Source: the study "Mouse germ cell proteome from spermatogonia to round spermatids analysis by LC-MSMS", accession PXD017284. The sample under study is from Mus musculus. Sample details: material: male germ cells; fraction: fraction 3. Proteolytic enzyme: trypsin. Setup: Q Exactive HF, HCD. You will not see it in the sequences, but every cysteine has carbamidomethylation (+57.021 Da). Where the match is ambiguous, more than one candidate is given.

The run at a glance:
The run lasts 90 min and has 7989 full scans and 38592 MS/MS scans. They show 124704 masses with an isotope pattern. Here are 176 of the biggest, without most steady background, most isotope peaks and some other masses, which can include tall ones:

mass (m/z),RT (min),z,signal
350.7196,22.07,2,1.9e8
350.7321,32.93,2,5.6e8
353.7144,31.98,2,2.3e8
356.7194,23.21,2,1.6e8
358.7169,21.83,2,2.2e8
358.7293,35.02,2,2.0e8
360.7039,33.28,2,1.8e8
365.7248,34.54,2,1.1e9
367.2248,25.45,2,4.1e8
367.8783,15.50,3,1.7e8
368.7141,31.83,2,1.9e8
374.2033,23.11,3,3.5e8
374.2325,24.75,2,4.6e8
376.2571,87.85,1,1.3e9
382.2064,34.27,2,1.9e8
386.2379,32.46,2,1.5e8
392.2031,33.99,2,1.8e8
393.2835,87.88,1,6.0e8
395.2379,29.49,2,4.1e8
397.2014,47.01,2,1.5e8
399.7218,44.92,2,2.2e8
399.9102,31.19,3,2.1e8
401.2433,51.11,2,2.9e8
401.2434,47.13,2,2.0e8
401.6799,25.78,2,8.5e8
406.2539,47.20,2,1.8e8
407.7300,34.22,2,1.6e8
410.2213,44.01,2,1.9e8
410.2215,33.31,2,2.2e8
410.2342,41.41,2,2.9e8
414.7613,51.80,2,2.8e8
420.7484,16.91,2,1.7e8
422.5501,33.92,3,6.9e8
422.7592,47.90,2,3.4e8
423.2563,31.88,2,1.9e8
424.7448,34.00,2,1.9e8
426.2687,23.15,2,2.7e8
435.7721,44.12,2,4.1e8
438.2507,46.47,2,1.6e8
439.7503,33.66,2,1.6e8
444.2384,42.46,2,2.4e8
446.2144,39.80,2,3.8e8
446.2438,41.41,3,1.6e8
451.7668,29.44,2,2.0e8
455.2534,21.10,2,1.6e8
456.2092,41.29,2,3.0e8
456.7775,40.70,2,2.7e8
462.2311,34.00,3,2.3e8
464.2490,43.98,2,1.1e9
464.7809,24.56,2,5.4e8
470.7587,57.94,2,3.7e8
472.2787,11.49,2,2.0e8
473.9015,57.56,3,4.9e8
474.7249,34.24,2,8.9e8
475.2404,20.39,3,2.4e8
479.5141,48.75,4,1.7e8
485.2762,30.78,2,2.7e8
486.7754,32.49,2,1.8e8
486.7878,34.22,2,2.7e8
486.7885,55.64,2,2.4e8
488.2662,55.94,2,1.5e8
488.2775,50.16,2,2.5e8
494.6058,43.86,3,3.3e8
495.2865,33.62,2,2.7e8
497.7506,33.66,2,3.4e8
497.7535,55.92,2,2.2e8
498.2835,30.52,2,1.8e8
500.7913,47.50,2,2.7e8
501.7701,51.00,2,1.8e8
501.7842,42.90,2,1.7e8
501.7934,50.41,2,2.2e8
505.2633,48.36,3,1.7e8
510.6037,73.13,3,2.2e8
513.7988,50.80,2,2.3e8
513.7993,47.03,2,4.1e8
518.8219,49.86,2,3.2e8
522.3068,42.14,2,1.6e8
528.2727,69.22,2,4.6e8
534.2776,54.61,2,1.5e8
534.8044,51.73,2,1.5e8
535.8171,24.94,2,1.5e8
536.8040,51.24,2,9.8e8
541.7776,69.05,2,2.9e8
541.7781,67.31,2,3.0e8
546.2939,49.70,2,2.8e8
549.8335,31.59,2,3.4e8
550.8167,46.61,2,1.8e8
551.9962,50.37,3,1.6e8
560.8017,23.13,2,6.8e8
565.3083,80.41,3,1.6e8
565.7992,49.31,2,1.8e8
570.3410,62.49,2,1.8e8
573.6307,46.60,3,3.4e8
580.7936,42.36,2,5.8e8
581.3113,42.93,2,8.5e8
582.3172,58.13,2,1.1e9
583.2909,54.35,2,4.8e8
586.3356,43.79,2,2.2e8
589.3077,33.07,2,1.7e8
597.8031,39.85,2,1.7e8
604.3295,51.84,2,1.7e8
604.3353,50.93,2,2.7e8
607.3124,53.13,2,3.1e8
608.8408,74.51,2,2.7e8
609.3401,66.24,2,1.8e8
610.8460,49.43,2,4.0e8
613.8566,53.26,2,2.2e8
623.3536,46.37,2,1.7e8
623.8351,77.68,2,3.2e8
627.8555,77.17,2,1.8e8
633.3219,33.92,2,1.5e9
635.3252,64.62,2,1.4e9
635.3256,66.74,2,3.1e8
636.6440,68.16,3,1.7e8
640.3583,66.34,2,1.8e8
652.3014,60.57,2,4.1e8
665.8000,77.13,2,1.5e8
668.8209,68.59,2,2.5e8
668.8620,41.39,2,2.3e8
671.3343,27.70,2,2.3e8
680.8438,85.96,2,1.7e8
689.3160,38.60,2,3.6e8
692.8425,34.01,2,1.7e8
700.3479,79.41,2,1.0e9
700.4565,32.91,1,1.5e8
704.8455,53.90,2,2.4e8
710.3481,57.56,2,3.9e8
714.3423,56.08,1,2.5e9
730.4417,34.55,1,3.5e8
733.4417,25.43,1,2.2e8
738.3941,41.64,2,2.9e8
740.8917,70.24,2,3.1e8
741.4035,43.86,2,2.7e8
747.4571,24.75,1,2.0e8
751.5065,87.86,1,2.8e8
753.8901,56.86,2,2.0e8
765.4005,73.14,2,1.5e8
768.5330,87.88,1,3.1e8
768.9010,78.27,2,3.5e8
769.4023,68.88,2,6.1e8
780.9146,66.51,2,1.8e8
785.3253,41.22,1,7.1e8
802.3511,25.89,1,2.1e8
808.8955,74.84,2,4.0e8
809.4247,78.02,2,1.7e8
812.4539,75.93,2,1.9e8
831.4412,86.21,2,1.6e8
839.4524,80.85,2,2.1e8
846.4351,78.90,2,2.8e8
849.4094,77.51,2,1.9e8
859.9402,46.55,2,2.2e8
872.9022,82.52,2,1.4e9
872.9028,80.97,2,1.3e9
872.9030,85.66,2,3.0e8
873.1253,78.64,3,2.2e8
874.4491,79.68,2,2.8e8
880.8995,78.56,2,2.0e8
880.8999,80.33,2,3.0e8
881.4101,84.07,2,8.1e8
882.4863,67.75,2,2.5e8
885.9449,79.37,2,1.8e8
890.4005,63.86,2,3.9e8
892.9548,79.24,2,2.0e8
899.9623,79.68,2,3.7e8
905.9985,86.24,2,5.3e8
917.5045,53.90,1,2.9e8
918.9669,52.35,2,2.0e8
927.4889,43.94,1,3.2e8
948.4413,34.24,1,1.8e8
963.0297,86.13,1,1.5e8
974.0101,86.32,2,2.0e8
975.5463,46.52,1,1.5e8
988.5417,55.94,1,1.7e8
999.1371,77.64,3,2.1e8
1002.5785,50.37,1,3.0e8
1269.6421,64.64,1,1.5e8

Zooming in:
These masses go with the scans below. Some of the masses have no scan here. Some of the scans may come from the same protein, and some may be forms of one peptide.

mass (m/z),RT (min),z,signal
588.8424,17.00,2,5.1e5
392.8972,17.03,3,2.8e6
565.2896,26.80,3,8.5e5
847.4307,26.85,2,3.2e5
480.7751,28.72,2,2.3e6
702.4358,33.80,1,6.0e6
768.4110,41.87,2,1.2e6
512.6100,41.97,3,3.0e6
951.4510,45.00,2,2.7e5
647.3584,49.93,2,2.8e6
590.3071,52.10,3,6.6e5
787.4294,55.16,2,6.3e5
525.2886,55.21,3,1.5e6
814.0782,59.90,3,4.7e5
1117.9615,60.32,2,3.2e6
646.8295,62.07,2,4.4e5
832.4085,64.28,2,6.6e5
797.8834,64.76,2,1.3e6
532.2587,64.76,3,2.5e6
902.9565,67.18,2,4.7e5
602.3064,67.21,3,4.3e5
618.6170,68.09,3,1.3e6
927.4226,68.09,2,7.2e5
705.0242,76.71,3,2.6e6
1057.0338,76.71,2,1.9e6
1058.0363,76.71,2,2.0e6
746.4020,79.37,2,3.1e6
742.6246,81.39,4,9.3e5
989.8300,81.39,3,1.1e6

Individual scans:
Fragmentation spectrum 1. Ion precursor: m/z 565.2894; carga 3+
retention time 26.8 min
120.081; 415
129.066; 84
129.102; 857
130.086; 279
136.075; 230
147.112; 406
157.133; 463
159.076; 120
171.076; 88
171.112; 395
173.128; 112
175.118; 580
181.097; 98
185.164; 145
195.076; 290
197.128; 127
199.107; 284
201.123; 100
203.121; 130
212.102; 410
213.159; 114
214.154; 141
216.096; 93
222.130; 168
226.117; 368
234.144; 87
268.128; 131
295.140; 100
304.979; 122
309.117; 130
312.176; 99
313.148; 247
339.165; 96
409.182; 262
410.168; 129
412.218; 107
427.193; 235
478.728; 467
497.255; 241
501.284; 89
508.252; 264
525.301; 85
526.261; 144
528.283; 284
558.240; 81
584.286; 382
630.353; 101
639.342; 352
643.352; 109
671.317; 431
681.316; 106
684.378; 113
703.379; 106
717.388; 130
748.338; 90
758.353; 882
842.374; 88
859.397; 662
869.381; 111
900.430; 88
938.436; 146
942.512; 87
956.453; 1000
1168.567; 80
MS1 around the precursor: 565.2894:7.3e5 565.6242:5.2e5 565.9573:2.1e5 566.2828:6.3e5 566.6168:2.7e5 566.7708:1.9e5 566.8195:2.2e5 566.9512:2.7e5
Sequence: NPNTVIVPTSSSGQHR
Match probability: 99%
Protein: Centriolar satellite-associated tubulin polyglutamylase complex regulator 1 (Cstpp1, Q8BHR8)
What each peak is:
956.453	y9
758.353	y7
859.397	y8
175.118	y1
478.728	y9 2+
671.317	y6
212.102	b2
171.112	PT-CO internal
584.286	y5
639.342	b6
195.076	b2-NH3
199.107	PT internal
508.252	b5-H2O
409.182	b4-H2O
313.148	PNT internal
497.255	y4
427.193	b4
938.436	y9-H2O
185.164	VI-CO internal
526.261	b5
309.117	b3-NH3
410.168	b4-NH3
197.128	VP internal
213.159	VI internal
173.128	TV-CO internal
412.218	PNTV internal
295.140	PNT-H2O internal
201.123	TV internal
312.176	y2
181.097	PT-H2O internal
216.096	NT internal
842.374	y8-NH3
525.301	PNTVI internal

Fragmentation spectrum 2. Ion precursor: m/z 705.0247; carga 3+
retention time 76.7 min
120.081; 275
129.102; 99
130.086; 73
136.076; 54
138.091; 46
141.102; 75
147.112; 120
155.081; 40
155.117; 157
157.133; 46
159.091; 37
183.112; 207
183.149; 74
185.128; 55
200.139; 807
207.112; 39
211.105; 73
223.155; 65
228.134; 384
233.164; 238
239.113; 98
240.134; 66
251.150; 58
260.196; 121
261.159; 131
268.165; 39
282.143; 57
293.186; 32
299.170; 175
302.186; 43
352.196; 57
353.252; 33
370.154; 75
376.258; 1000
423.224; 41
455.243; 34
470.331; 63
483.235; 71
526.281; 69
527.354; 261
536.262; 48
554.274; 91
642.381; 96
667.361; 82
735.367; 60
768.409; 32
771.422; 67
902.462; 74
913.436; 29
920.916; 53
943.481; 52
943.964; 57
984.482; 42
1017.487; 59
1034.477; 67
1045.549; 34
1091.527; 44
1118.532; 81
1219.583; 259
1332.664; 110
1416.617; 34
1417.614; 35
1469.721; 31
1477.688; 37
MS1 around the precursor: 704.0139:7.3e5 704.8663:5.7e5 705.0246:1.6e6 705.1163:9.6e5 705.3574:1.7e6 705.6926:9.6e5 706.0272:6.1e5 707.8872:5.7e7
Sequence: NLALMTHITTDMEDGPIIK
Match probability: 99%
Protein: DNA-directed RNA polymerase III subunit RPC2 (Polr3b, P59470)
What each peak is:
200.139	a2
228.134	b2
527.354	y5
1219.583	y11
299.170	b3
260.196	y2
147.112	y1
1332.664	y12
129.102	y1-H2O
239.113	TH internal
642.381	y6
1118.532	y10
370.154	MTH internal
902.462	y8
211.105	b2-NH3
130.086	y1-NH3
483.235	LMTH internal
771.422	y7
223.155	HI-CO internal
470.331	y4
735.367	y13 2+
1017.487	y9
251.150	HI internal
352.196	THI internal
282.143	b3-NH3
185.128	LA internal
157.133	LA-CO internal
155.081	GP internal
268.165	GPI internal
1469.721	y13

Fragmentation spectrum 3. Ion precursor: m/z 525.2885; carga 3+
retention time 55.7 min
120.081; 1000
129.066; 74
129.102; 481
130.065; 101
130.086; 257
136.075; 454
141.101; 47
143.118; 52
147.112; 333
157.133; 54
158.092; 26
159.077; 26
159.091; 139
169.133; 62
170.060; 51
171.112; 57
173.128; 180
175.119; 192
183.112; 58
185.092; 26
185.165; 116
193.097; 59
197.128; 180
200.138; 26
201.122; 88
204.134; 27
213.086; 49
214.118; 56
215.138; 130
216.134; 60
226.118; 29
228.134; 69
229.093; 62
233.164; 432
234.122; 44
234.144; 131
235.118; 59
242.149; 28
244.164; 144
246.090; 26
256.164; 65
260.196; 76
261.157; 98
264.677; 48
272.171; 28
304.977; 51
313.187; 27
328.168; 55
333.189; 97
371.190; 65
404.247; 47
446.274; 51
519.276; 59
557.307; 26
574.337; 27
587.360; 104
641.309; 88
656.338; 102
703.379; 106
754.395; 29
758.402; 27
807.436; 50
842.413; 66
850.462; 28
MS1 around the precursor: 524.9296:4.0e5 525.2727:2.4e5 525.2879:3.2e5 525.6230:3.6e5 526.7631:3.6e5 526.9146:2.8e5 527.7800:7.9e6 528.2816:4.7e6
Sequence: KKEAVSDLEQLWK
Match probability: 99%
Protein: Signal recognition particle subunit SRP72 (Srp72, F8VQC1)
What each peak is:
129.102	b2 2+
147.112	y1
130.086	y1-NH3
159.091	imm W
703.379	y5
333.189	y2
371.190	b7-NH3 2+
446.274	y3
313.187	b6-H2O 2+
574.337	y4
758.402	b7
557.307	y4-NH3

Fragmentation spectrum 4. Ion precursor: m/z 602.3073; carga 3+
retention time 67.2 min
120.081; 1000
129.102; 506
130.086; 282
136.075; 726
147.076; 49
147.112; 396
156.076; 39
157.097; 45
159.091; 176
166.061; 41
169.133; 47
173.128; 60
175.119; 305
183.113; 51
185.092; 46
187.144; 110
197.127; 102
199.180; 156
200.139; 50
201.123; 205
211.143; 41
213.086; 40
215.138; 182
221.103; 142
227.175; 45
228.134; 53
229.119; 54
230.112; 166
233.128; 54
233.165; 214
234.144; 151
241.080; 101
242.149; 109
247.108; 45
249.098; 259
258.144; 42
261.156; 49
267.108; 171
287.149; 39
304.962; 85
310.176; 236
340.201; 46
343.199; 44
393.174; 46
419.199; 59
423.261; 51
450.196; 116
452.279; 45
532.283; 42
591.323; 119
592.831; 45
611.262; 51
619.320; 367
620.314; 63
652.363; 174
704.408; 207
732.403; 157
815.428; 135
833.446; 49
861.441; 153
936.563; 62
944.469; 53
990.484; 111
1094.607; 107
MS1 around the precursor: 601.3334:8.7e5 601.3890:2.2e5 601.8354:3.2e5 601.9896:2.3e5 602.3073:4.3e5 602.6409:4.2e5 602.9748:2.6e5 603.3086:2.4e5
Sequence: FRDLSIEEYTQIYK
Match probability: 99%
Protein: Probable arginine--tRNA ligase, mitochondrial (Rars2, Q3U186)
What each peak is:
120.081	imm F
136.075	imm Y
129.102	y1-H2O
147.112	y1
619.320	b5
130.086	y1-NH3
310.176	y2
704.408	a6
201.123	LS internal
652.363	y5
230.112	TQ internal
732.403	b6
861.441	b7
815.428	y6
591.323	a5
990.484	b8
242.149	QI internal
173.128	LS-CO internal
419.199	b3
229.119	DL internal
944.469	y7
423.261	y3
183.113	LS-H2O internal
833.446	a7
147.076	y2-NH3 2+
393.174	YTQ internal
343.199	TQI internal
532.283	b4
287.149	b2-NH3

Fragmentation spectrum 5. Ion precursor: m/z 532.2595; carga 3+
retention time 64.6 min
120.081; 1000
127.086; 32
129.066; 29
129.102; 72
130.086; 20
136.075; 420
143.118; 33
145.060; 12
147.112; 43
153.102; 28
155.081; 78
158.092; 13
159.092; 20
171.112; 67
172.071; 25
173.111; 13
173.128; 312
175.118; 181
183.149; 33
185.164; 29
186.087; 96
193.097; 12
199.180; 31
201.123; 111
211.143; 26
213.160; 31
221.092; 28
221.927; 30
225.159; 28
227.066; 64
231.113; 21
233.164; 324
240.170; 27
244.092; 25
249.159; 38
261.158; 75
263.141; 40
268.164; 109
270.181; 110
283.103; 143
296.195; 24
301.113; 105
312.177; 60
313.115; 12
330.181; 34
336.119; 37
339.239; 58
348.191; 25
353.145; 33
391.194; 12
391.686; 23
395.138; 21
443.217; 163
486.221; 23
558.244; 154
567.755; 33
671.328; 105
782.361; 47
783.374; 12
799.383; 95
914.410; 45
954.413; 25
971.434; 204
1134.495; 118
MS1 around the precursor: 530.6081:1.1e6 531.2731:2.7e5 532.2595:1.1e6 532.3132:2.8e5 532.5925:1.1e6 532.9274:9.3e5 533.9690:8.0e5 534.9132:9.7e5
Sequence: FLSLYGDQLDMHR
Match probability: 99%
Protein: Isochorismatase domain-containing protein 1 (Isoc1, Q91V64)
What each peak is:
120.081	imm F
136.075	imm Y
233.164	a2
173.128	LS-CO internal
971.434	y8
175.118	y1
443.217	y3
558.244	y4
1134.495	y9
201.123	LS internal
671.328	y5
301.113	GDQ internal
799.383	y6
261.158	b2
312.177	y2
782.361	y6-NH3
914.410	y7
336.119	YGD internal
330.181	b3-H2O
567.755	y9 2+
221.092	YG internal
954.413	y8-NH3
244.092	DQ internal
348.191	b3
391.686	y6-NH3 2+
486.221	y8 2+
158.092	y1-NH3
193.097	YG-CO internal
391.194	y6-H2O 2+

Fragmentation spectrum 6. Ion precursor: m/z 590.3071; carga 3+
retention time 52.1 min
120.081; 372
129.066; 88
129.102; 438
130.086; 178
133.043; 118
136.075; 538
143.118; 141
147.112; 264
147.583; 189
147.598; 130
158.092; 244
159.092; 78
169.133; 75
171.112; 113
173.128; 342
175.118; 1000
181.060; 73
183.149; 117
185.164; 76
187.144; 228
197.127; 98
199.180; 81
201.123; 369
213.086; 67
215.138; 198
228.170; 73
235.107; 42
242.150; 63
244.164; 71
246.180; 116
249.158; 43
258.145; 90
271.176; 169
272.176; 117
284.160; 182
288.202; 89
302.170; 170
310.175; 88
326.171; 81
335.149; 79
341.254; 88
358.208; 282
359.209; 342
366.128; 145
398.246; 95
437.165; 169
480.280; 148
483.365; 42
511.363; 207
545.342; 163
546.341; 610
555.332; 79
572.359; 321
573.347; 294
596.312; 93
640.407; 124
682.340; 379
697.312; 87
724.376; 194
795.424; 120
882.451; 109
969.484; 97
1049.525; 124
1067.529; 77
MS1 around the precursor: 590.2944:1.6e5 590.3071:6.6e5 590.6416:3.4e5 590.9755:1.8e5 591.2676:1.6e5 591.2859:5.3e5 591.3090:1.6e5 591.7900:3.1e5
Sequence: KVIGIECSSISDYAVK
Match probability: 99%
Protein: Protein arginine N-methyltransferase 1 (Prmt1, Q9JIF0)
What each peak is:
136.075	imm Y
129.102	y1-H2O
682.340	y6
147.112	y1
511.363	b5
130.086	y1-NH3
437.165	SDYA internal
480.280	y4
366.128	SDY internal
640.407	b6
795.424	y7
133.043	imm C(cam)
246.180	y2
882.451	y8
969.484	y9
341.254	b3
228.170	b2
483.365	a5

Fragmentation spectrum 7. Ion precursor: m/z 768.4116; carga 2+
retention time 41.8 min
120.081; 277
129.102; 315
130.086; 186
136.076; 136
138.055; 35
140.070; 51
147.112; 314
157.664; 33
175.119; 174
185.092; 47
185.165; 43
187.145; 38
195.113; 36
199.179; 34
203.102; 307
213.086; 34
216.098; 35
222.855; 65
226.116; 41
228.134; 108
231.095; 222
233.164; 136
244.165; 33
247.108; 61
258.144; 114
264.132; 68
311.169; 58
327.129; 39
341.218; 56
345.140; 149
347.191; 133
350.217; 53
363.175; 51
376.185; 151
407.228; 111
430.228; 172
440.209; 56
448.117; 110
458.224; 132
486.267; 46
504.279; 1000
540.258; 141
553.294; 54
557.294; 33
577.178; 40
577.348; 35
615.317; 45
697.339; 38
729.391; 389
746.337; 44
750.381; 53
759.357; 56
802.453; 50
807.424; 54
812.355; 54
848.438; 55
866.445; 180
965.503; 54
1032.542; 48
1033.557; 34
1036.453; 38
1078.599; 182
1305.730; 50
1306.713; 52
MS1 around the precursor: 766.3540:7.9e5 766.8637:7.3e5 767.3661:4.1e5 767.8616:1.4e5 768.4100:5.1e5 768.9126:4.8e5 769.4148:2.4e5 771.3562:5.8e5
Sequence: TEGGILVHPQPPYK
Match probability: 99%
Protein: DDB1- and CUL4-associated factor 1 (Dcaf1, Q80TR8)
What each peak is:
504.279	y4
729.391	y6
129.102	y1-H2O
147.112	y1
203.102	a2
231.095	b2
130.086	y1-NH3
1078.599	y9
866.445	y7
430.228	a5
345.140	b4
136.076	imm Y
458.224	b5
407.228	y3
228.134	GGI internal
341.218	GGIL internal
440.209	b5-H2O
807.424	b8
965.503	y8
553.294	b6-H2O
350.217	LVH internal
363.175	HPQ internal
1305.730	y12
1032.542	b10
486.267	y4-H2O
615.317	y5-NH3
226.116	PQ internal
327.129	b4-H2O
195.113	PP internal
213.086	b2-H2O

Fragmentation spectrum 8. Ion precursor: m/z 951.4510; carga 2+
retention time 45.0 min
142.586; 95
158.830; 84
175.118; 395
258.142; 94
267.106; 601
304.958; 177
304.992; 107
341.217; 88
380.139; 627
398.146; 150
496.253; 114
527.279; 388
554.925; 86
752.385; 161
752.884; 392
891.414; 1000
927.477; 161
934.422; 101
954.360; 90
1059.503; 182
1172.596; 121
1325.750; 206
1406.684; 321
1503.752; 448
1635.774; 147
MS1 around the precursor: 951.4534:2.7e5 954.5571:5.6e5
Sequence: unidentified

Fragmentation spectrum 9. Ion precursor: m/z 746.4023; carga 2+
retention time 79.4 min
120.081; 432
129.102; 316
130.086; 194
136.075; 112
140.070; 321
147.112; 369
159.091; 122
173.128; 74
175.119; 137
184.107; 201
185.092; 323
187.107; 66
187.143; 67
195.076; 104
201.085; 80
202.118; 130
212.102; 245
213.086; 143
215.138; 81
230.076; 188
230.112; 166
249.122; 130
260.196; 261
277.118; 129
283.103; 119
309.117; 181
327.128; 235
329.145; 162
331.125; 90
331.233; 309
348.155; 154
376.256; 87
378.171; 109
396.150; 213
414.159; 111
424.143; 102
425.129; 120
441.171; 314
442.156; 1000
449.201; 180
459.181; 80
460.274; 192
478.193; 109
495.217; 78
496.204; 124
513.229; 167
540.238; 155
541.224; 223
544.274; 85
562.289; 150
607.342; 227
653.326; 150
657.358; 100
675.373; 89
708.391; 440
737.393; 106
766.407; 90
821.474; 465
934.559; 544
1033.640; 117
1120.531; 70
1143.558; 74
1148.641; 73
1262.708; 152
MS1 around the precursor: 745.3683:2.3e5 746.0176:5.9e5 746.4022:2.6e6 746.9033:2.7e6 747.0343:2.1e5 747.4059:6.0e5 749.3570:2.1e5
Sequence: QTNDVLLTFEALK
Match probability: 99%
Protein: DDB1- and CUL4-associated factor 1 (Dcaf1, Q80TR8)
What each peak is:
442.156	b4-NH3
934.559	y8
821.474	y7
708.391	y6
120.081	imm F
147.112	y1
129.102	y1-H2O
441.171	b4-H2O
331.233	y3
260.196	y2
212.102	b2-H2O
327.128	b3-NH3
607.342	y5
541.224	b5-NH3
130.086	y1-NH3
460.274	y4
230.076	ND internal
449.201	TFEA internal
230.112	b2
329.145	NDV internal
540.238	b5-H2O
348.155	FEA internal
653.326	b6-H2O
213.086	b2-NH3
202.118	a2
249.122	TF internal
277.118	FE internal
737.393	prec-H2O 2+
766.407	b7-H2O
331.125	TND internal
215.138	LT internal
201.085	EA internal
459.181	b4
1143.558	b10-H2O
1148.641	y10
187.143	LT-CO internal

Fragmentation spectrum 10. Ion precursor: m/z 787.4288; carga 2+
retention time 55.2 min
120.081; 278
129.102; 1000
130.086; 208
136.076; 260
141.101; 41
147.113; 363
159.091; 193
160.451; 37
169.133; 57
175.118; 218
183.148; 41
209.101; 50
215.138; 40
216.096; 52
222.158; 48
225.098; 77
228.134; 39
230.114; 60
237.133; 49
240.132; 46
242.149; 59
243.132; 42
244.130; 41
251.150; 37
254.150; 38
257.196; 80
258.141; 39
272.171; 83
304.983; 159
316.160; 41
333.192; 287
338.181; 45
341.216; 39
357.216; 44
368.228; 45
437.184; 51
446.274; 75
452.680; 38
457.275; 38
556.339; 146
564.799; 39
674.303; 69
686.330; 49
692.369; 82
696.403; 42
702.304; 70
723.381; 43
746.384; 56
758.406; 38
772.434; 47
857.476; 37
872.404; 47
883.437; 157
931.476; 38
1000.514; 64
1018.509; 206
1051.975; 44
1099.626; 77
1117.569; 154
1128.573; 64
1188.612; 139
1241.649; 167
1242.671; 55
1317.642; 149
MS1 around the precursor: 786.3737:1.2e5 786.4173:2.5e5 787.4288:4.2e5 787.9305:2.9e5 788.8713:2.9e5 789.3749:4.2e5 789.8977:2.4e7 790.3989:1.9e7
Same neutral mass as scan 3, at another charge and at about the same time. Shared peaks include scan 3's b7, y1, y2 and y3.
Sequence: KKEAVSDLEQLWK
Match probability: 99%
Protein: Signal recognition particle subunit SRP72 (Srp72, F8VQC1)
What each peak is:
129.102	y1-H2O
147.113	y1
333.192	y2
130.086	y1-NH3
1018.509	y8
159.091	imm W
1241.649	b11
1117.569	y9
1317.642	y11
556.339	b5
1188.612	y10
257.196	b2
446.274	y3
1000.514	b9
1128.573	b10
686.330	y5-NH3
240.132	AVS-H2O internal
368.228	b3-H2O
723.381	y12 2+
316.160	y2-NH3
258.141	AVS internal
564.799	b10 2+
758.406	b7
931.476	y7
457.275	b4

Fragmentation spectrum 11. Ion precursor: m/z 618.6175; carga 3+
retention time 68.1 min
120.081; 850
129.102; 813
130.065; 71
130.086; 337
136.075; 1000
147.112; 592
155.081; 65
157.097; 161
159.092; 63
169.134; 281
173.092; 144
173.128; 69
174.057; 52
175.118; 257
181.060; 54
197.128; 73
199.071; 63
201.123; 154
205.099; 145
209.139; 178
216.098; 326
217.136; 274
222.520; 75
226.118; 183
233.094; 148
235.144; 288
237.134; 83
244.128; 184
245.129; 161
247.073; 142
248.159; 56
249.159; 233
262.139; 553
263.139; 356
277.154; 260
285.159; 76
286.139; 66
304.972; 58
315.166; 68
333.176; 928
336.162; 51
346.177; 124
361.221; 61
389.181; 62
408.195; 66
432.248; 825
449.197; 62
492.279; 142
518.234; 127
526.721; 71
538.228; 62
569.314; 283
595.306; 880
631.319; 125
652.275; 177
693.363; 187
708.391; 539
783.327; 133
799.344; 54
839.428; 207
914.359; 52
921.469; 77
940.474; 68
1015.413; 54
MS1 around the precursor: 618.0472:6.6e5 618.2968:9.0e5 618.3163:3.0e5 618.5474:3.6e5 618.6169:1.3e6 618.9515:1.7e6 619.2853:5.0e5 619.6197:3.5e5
Sequence: MDKYNFDTMIYVADK
Match probability: 99%
Protein: Probable arginine--tRNA ligase, mitochondrial (Rars2, Q3U186)
What each peak is:
136.075	imm Y
333.176	y3
595.306	y5
120.081	imm F
432.248	y4
129.102	y1-H2O
147.112	y1
262.139	y2
708.391	y6
263.139	YV internal
130.086	y1-NH3
235.144	YV-CO internal
277.154	IY internal
249.159	IY-CO internal
839.428	y7
244.128	y2-H2O
652.275	b5
233.094	TM internal
205.099	TM-CO internal
247.073	b2
346.177	TMI internal
315.166	y3-H2O
940.474	y8
286.139	VAD internal
408.195	MIY internal
538.228	b4
1015.413	b8
799.344	b6
914.359	b7

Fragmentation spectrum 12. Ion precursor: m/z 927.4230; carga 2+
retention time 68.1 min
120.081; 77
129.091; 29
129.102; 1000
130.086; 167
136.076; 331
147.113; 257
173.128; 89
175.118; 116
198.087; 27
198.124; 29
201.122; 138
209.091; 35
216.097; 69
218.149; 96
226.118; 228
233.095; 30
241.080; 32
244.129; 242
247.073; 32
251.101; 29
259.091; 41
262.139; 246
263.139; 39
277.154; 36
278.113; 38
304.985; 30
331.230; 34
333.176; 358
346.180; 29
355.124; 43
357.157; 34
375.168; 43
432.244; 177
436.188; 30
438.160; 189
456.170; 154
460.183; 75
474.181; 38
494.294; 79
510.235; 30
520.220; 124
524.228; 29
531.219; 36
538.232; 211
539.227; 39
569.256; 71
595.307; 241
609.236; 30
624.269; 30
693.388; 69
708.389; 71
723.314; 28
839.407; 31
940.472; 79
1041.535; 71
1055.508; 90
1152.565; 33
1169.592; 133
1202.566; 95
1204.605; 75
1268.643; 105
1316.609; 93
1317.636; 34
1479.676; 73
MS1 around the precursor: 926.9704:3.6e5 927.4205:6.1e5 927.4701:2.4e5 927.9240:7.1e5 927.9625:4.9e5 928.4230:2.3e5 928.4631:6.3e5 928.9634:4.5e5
The same neutral mass as scan 11, in a different charge state and at about the same time. Shared peaks include scan 11's b4, y1, y2, y3, y4, y5, y6 and y8.
Sequence: MDKYNFDTMIYVADK
Match probability: 99%
Protein: Probable arginine--tRNA ligase, mitochondrial (Rars2, Q3U186)
What each peak is:
129.102	y1-H2O
333.176	y3
136.076	imm Y
147.113	y1
262.139	y2
244.129	y2-H2O
595.307	y5
538.232	b4
432.244	y4
130.086	y1-NH3
520.220	b4-H2O
1202.566	y10
1316.609	y11
1055.508	y9
940.472	y8
120.081	imm F
1479.676	y12
708.389	y6
375.168	b3
263.139	YV internal
278.113	YN internal
277.154	IY internal
357.157	b3-H2O
247.073	b2
233.095	TM internal
510.235	a4
346.180	TMI internal

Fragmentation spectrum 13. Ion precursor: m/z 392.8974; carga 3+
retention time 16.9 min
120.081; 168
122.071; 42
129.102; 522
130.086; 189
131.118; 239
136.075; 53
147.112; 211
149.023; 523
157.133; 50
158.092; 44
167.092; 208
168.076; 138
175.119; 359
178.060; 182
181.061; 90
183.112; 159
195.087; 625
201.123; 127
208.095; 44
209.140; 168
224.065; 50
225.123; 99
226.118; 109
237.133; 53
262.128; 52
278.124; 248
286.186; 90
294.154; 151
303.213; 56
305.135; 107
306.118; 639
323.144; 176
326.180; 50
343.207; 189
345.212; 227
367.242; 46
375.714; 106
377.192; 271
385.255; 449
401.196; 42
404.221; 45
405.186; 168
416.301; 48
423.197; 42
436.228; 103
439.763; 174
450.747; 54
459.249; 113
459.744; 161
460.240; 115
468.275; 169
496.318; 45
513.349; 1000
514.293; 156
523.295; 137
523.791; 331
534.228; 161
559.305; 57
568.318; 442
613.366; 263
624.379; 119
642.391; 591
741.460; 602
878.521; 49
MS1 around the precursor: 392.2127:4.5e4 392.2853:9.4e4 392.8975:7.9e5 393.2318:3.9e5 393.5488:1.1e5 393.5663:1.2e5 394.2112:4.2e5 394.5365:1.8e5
Sequence: LQGHVEPLRK
Match probability: 99%
Protein: E3 ubiquitin-protein ligase TRIM41 (Trim41, Q5NCC3)
What each peak is:
513.349	y4
741.460	y6
642.391	y5
129.102	y1-H2O
523.791	y9-NH3 2+
147.112	y1
130.086	y1-NH3
323.144	QGH internal
439.763	y7 2+
468.275	y8 2+
294.154	GHV internal
523.295	y9-H2O 2+
624.379	y5-H2O
436.228	b4
225.123	b2-NH3
286.186	y2-NH3
303.213	y2
878.521	y7
416.301	y3
367.242	PLR internal
496.318	y4-NH3
423.197	GHVE internal

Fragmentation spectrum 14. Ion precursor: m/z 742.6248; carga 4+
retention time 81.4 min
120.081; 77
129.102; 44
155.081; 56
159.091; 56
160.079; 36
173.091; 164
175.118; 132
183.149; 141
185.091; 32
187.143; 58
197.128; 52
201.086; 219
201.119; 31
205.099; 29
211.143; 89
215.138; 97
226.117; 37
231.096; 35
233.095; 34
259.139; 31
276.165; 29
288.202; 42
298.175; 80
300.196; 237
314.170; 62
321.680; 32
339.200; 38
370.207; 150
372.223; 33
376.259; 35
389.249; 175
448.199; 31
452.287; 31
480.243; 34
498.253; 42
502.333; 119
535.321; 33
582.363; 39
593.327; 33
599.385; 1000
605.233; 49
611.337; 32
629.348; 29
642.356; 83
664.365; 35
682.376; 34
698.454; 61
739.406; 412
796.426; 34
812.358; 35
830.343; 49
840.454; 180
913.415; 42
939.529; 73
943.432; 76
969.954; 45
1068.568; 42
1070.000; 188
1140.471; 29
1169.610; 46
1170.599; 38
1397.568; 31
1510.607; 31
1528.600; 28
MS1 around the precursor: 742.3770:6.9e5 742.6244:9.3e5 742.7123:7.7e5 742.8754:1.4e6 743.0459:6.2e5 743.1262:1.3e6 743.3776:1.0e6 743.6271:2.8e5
Sequence: AELTTLLEQWEKDHGSGQDMVPILTR
Match probability: 90%
Protein: DDB1- and CUL4-associated factor 1 (Dcaf1, Q80TR8)
What each peak is:
599.385	y5
300.196	y5 2+
201.086	b2
1070.000	b19 2+
389.249	y3
173.091	a2
183.149	PI-CO internal
175.118	y1
502.333	y4
215.138	LT internal
211.143	PI internal
314.170	b3
698.454	y6
187.143	LT-CO internal
159.091	imm W
197.128	VP internal
498.253	b5-H2O
582.363	y5-NH3
372.223	y3-NH3
611.337	b6-H2O
259.139	y2-NH3
276.165	y2
629.348	b6

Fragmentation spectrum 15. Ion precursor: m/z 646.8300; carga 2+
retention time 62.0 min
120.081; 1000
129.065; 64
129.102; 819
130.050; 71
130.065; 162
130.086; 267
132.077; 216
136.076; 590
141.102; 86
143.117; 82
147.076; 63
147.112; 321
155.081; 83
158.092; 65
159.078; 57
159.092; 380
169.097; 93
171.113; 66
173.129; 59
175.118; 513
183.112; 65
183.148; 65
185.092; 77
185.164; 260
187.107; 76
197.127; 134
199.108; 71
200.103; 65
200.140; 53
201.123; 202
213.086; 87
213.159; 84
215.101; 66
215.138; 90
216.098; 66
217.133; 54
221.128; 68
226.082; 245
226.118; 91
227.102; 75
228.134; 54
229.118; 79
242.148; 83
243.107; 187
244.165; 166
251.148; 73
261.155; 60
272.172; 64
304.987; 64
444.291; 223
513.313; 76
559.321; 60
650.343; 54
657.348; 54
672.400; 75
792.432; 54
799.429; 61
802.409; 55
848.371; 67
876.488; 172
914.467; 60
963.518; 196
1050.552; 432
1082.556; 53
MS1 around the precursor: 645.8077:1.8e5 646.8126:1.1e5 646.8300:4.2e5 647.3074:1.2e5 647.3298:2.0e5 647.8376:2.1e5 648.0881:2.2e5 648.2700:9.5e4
Sequence: NQSSGFLDVGLR
Match probability: 99%
Protein: C2 domain-containing protein 3 (C2cd3, Q52KB6)
What each peak is:
120.081	imm F
175.118	y1
1050.552	y10
226.082	b2-NH3
444.291	y4
963.518	y9
243.107	b2
876.488	y8
672.400	y6
158.092	y1-NH3
559.321	y5

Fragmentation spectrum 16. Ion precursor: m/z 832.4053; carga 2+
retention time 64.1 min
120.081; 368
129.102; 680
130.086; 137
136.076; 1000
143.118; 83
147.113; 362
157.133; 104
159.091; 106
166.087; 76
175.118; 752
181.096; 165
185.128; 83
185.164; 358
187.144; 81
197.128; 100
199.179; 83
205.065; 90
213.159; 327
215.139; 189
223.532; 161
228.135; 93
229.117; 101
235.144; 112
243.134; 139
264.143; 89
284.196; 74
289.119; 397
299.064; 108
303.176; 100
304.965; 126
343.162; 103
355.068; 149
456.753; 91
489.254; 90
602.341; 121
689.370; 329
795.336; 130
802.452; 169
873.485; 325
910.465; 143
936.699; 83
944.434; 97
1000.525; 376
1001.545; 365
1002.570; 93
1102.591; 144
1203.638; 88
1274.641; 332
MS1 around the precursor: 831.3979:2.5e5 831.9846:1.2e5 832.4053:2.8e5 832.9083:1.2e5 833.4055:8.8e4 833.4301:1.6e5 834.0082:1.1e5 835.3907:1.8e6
Sequence: LEM[Oxidation]GDTQALSLWQR
Match probability: 99%
Protein: Probable arginine--tRNA ligase, mitochondrial (Rars2, Q3U186)
What each peak is:
175.118	y1
1001.545	y8
1274.641	y11
689.370	y5
873.485	y7
215.139	a2
802.452	y6
1102.591	y9
243.134	b2
602.341	y4
159.091	imm W
303.176	y2
489.254	y3

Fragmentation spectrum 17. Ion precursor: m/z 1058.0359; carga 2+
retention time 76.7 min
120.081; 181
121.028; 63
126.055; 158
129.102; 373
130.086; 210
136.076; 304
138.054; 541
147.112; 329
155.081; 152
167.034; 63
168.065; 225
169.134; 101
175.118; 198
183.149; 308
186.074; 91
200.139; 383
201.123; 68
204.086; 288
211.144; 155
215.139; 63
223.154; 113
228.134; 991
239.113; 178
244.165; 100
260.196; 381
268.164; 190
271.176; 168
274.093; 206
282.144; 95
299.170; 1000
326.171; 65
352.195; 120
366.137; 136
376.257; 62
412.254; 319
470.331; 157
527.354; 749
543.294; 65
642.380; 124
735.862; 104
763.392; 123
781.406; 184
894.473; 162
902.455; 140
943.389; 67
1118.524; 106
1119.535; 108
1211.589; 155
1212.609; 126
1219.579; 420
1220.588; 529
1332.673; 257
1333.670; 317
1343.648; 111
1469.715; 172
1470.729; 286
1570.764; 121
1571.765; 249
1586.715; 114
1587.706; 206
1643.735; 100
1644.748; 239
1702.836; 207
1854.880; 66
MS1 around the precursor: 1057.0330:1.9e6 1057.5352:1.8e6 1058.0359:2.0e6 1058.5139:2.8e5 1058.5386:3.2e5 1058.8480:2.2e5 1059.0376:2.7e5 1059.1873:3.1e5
Sequence: NLALMTHITTDMEDGPIIK isolated at M+2
Match probability: 99%
Protein: DNA-directed RNA polymerase III subunit RPC2 (Polr3b, P59470)
What each peak is:
299.170	b3
228.134	b2
527.354	y5
1220.588	y11 13C
1219.579	y11
200.139	a2
260.196	y2
129.102	y1-H2O
147.112	y1
412.254	b4
1333.670	y12 13C
183.149	PI-CO internal
1470.729	y13 13C
1332.673	y12
1571.765	y14 13C
1644.748	b15 13C
130.086	y1-NH3
1587.706	b14 13C
268.164	GPI internal
781.406	b7
239.113	TH internal
1469.715	y13
271.176	a3
470.331	y4
211.144	PI internal
155.081	GP internal
902.455	y8
642.380	y6
763.392	b7-H2O
1570.764	y14
352.195	THI internal
1586.715	b14
1643.735	b15
282.144	b3-NH3
543.294	b5
215.139	IT internal

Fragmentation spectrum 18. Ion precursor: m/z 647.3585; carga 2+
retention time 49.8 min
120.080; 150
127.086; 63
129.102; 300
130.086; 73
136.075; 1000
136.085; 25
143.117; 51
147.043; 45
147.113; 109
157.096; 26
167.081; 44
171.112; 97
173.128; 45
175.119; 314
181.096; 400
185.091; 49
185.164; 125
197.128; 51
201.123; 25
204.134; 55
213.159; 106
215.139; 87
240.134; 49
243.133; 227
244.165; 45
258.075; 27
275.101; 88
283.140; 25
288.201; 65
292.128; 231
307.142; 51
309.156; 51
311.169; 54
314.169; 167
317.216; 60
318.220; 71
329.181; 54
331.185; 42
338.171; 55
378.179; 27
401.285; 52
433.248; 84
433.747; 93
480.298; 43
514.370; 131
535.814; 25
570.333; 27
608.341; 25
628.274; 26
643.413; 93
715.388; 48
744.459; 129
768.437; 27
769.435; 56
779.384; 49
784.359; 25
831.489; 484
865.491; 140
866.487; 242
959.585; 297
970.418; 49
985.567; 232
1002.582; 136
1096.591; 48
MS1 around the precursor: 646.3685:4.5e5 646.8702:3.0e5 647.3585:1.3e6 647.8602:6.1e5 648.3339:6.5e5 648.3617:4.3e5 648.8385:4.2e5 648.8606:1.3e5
Sequence: not identified

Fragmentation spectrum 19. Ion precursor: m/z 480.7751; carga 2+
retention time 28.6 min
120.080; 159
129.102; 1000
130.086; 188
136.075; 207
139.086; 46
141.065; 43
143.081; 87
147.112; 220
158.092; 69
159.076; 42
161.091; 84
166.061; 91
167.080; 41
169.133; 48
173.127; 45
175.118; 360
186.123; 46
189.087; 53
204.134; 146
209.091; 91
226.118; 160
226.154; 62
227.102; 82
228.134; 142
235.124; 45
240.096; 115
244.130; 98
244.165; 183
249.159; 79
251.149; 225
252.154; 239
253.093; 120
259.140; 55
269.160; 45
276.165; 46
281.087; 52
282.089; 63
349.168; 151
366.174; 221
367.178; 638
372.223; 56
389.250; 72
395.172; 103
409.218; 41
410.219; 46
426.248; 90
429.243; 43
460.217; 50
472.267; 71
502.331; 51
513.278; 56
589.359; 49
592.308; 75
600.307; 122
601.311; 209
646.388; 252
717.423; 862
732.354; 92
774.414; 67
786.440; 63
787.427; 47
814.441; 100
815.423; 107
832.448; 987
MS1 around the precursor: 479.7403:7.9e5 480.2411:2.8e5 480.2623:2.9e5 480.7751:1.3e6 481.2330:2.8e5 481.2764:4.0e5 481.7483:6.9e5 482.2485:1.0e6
Sequence: KN[Deamidated]AGSLLTR
Match probability: 99%
Protein: V-type proton ATPase subunit C 1 (Atp6v1c1, Q9Z1G3)
What each peak is:
832.448	y8
717.423	y7
175.118	y1
646.388	y6
226.118	b2-H2O
815.423	y8-NH3
814.441	y8-H2O
244.130	b2
227.102	b2-NH3
389.250	y3
472.267	prec-NH3 2+
158.092	y1-NH3
786.440	b8
372.223	y3-NH3
259.140	y2-NH3
502.331	y4
589.359	y5
276.165	y2

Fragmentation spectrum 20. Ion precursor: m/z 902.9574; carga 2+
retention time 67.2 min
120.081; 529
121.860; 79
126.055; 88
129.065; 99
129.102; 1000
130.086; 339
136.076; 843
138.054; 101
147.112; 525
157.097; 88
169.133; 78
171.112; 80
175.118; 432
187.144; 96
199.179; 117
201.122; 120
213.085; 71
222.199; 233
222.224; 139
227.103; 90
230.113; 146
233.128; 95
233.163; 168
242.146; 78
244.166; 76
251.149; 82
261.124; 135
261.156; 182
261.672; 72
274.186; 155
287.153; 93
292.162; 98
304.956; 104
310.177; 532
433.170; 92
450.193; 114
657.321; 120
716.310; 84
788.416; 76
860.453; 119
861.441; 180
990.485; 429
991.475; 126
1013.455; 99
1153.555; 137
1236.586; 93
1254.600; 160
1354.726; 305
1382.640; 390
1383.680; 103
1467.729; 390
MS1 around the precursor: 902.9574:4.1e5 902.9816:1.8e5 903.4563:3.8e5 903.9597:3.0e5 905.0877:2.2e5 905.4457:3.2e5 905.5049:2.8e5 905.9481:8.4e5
The same neutral mass as scan 4, in a different charge state and at about the same time. Recurring here: scan 4's b7, b8, y1 and y2.
Sequence: FRDLSIEEYTQIYK
Match probability: 99%
Protein: Probable arginine--tRNA ligase, mitochondrial (Rars2, Q3U186)
What each peak is:
129.102	y1-H2O
136.076	imm Y
310.177	y2
120.081	imm F
147.112	y1
990.485	b8
1382.640	b11
130.086	y1-NH3
861.441	b7
1254.600	b10
230.113	TQ internal
1153.555	b9
201.122	LS internal
287.153	b2-NH3
1236.586	b10-H2O

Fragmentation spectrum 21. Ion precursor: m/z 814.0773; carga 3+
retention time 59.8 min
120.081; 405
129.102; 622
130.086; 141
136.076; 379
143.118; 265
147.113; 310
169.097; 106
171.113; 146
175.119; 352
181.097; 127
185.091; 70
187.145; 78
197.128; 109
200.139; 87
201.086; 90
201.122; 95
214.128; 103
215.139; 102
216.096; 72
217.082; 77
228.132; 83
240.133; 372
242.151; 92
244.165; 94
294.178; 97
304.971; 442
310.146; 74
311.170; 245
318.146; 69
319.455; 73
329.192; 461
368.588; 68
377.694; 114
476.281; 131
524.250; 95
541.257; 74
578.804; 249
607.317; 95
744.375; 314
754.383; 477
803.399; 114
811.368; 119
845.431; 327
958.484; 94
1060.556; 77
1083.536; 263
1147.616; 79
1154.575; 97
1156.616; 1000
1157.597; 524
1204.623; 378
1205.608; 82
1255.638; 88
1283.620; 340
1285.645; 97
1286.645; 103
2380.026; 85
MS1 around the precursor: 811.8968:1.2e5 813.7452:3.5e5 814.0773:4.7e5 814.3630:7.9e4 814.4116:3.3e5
Sequence: GRPVSAADLSEAEPTLTHMSITR isolated at M+1
Match probability: 90%
Protein: NAD-dependent protein deacetylase sirtuin-7 (Sirt7, Q8BKJ9)
What each peak is:
1156.616	y10
754.383	b8
175.119	y1
1283.620	b13
845.431	y7
744.375	y6
1083.536	b11
578.804	y10 2+
476.281	y4
377.694	b8 2+
1286.645	y11 13C
214.128	b2
1154.575	b12
1285.645	y11
607.317	y5
541.257	PVSAAD internal

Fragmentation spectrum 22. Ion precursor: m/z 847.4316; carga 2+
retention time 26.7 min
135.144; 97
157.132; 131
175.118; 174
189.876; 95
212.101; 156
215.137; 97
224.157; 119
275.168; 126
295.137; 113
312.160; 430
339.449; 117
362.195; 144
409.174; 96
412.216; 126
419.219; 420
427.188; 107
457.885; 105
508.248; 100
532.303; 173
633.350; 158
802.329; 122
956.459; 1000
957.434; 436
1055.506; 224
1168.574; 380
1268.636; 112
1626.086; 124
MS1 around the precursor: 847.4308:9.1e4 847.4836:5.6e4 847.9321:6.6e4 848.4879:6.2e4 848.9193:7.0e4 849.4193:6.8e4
The same neutral mass as scan 1, at another charge and at about the same time. Shared peaks include scan 1's b2, b4, y1 and y9.
Sequence: NPNTVIVPTSSSGQHR
Match probability: 90%
Protein: Centriolar satellite-associated tubulin polyglutamylase complex regulator 1 (Cstpp1, Q8BHR8)
What each peak is:
956.459	y9
1168.574	y11
1055.506	y10
175.118	y1
212.101	b2
412.216	PNTV internal
427.188	b4
508.248	b5-H2O
409.174	b4-H2O

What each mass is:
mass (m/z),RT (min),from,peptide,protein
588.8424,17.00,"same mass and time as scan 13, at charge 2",LQGHVEPLRK,Trim41
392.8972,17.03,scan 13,LQGHVEPLRK,Trim41
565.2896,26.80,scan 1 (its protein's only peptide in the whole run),NPNTVIVPTSSSGQHR,Cstpp1 (rests on one peptide)
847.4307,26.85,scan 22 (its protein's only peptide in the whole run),NPNTVIVPTSSSGQHR,Cstpp1 (rests on one peptide)
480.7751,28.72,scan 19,KN[Deamidated]AGSLLTR,Atp6v1c1
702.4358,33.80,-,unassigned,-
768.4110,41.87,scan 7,TEGGILVHPQPPYK,Dcaf1
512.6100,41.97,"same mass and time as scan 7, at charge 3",TEGGILVHPQPPYK,Dcaf1
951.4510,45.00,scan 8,unassigned,-
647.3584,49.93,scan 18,unassigned,-
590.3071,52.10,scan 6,KVIGIECSSISDYAVK,Prmt1
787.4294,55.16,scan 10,KKEAVSDLEQLWK,Srp72
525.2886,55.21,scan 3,KKEAVSDLEQLWK,Srp72
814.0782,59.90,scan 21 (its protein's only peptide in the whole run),GRPVSAADLSEAEPTLTHMSITR isolated at M+1,Sirt7 (rests on one peptide)
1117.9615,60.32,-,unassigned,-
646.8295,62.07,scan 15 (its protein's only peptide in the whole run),NQSSGFLDVGLR,C2cd3 (rests on one peptide)
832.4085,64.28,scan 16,LEM[Oxidation]GDTQALSLWQR,Rars2
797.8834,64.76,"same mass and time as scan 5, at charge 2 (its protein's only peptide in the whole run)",FLSLYGDQLDMHR,Isoc1 (rests on one peptide)
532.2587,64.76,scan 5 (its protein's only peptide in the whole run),FLSLYGDQLDMHR,Isoc1 (rests on one peptide)
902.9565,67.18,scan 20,FRDLSIEEYTQIYK,Rars2
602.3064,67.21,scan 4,FRDLSIEEYTQIYK,Rars2
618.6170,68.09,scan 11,MDKYNFDTMIYVADK,Rars2
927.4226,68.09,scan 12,MDKYNFDTMIYVADK,Rars2
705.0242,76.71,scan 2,NLALMTHITTDMEDGPIIK,Polr3b
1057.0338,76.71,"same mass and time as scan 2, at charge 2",NLALMTHITTDMEDGPIIK,Polr3b
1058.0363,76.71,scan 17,NLALMTHITTDMEDGPIIK isolated at M+2,Polr3b
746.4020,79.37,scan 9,QTNDVLLTFEALK,Dcaf1
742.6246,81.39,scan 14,AELTTLLEQWEKDHGSGQDMVPILTR,Dcaf1
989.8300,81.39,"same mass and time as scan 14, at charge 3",AELTTLLEQWEKDHGSGQDMVPILTR,Dcaf1

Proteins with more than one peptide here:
- Scans 4, 11, 12, 16 and 20: 3 peptides of Probable arginine--tRNA ligase, mitochondrial (Rars2, Q3U186). These scans cover residues 230-257 and 334-348 of its 578 residues.
- Scans 7, 9 and 14: 3 peptides of DDB1- and CUL4-associated factor 1 (Dcaf1, Q80TR8). These scans cover residues 12-37, 363-375 and 545-558 of its 1506 residues.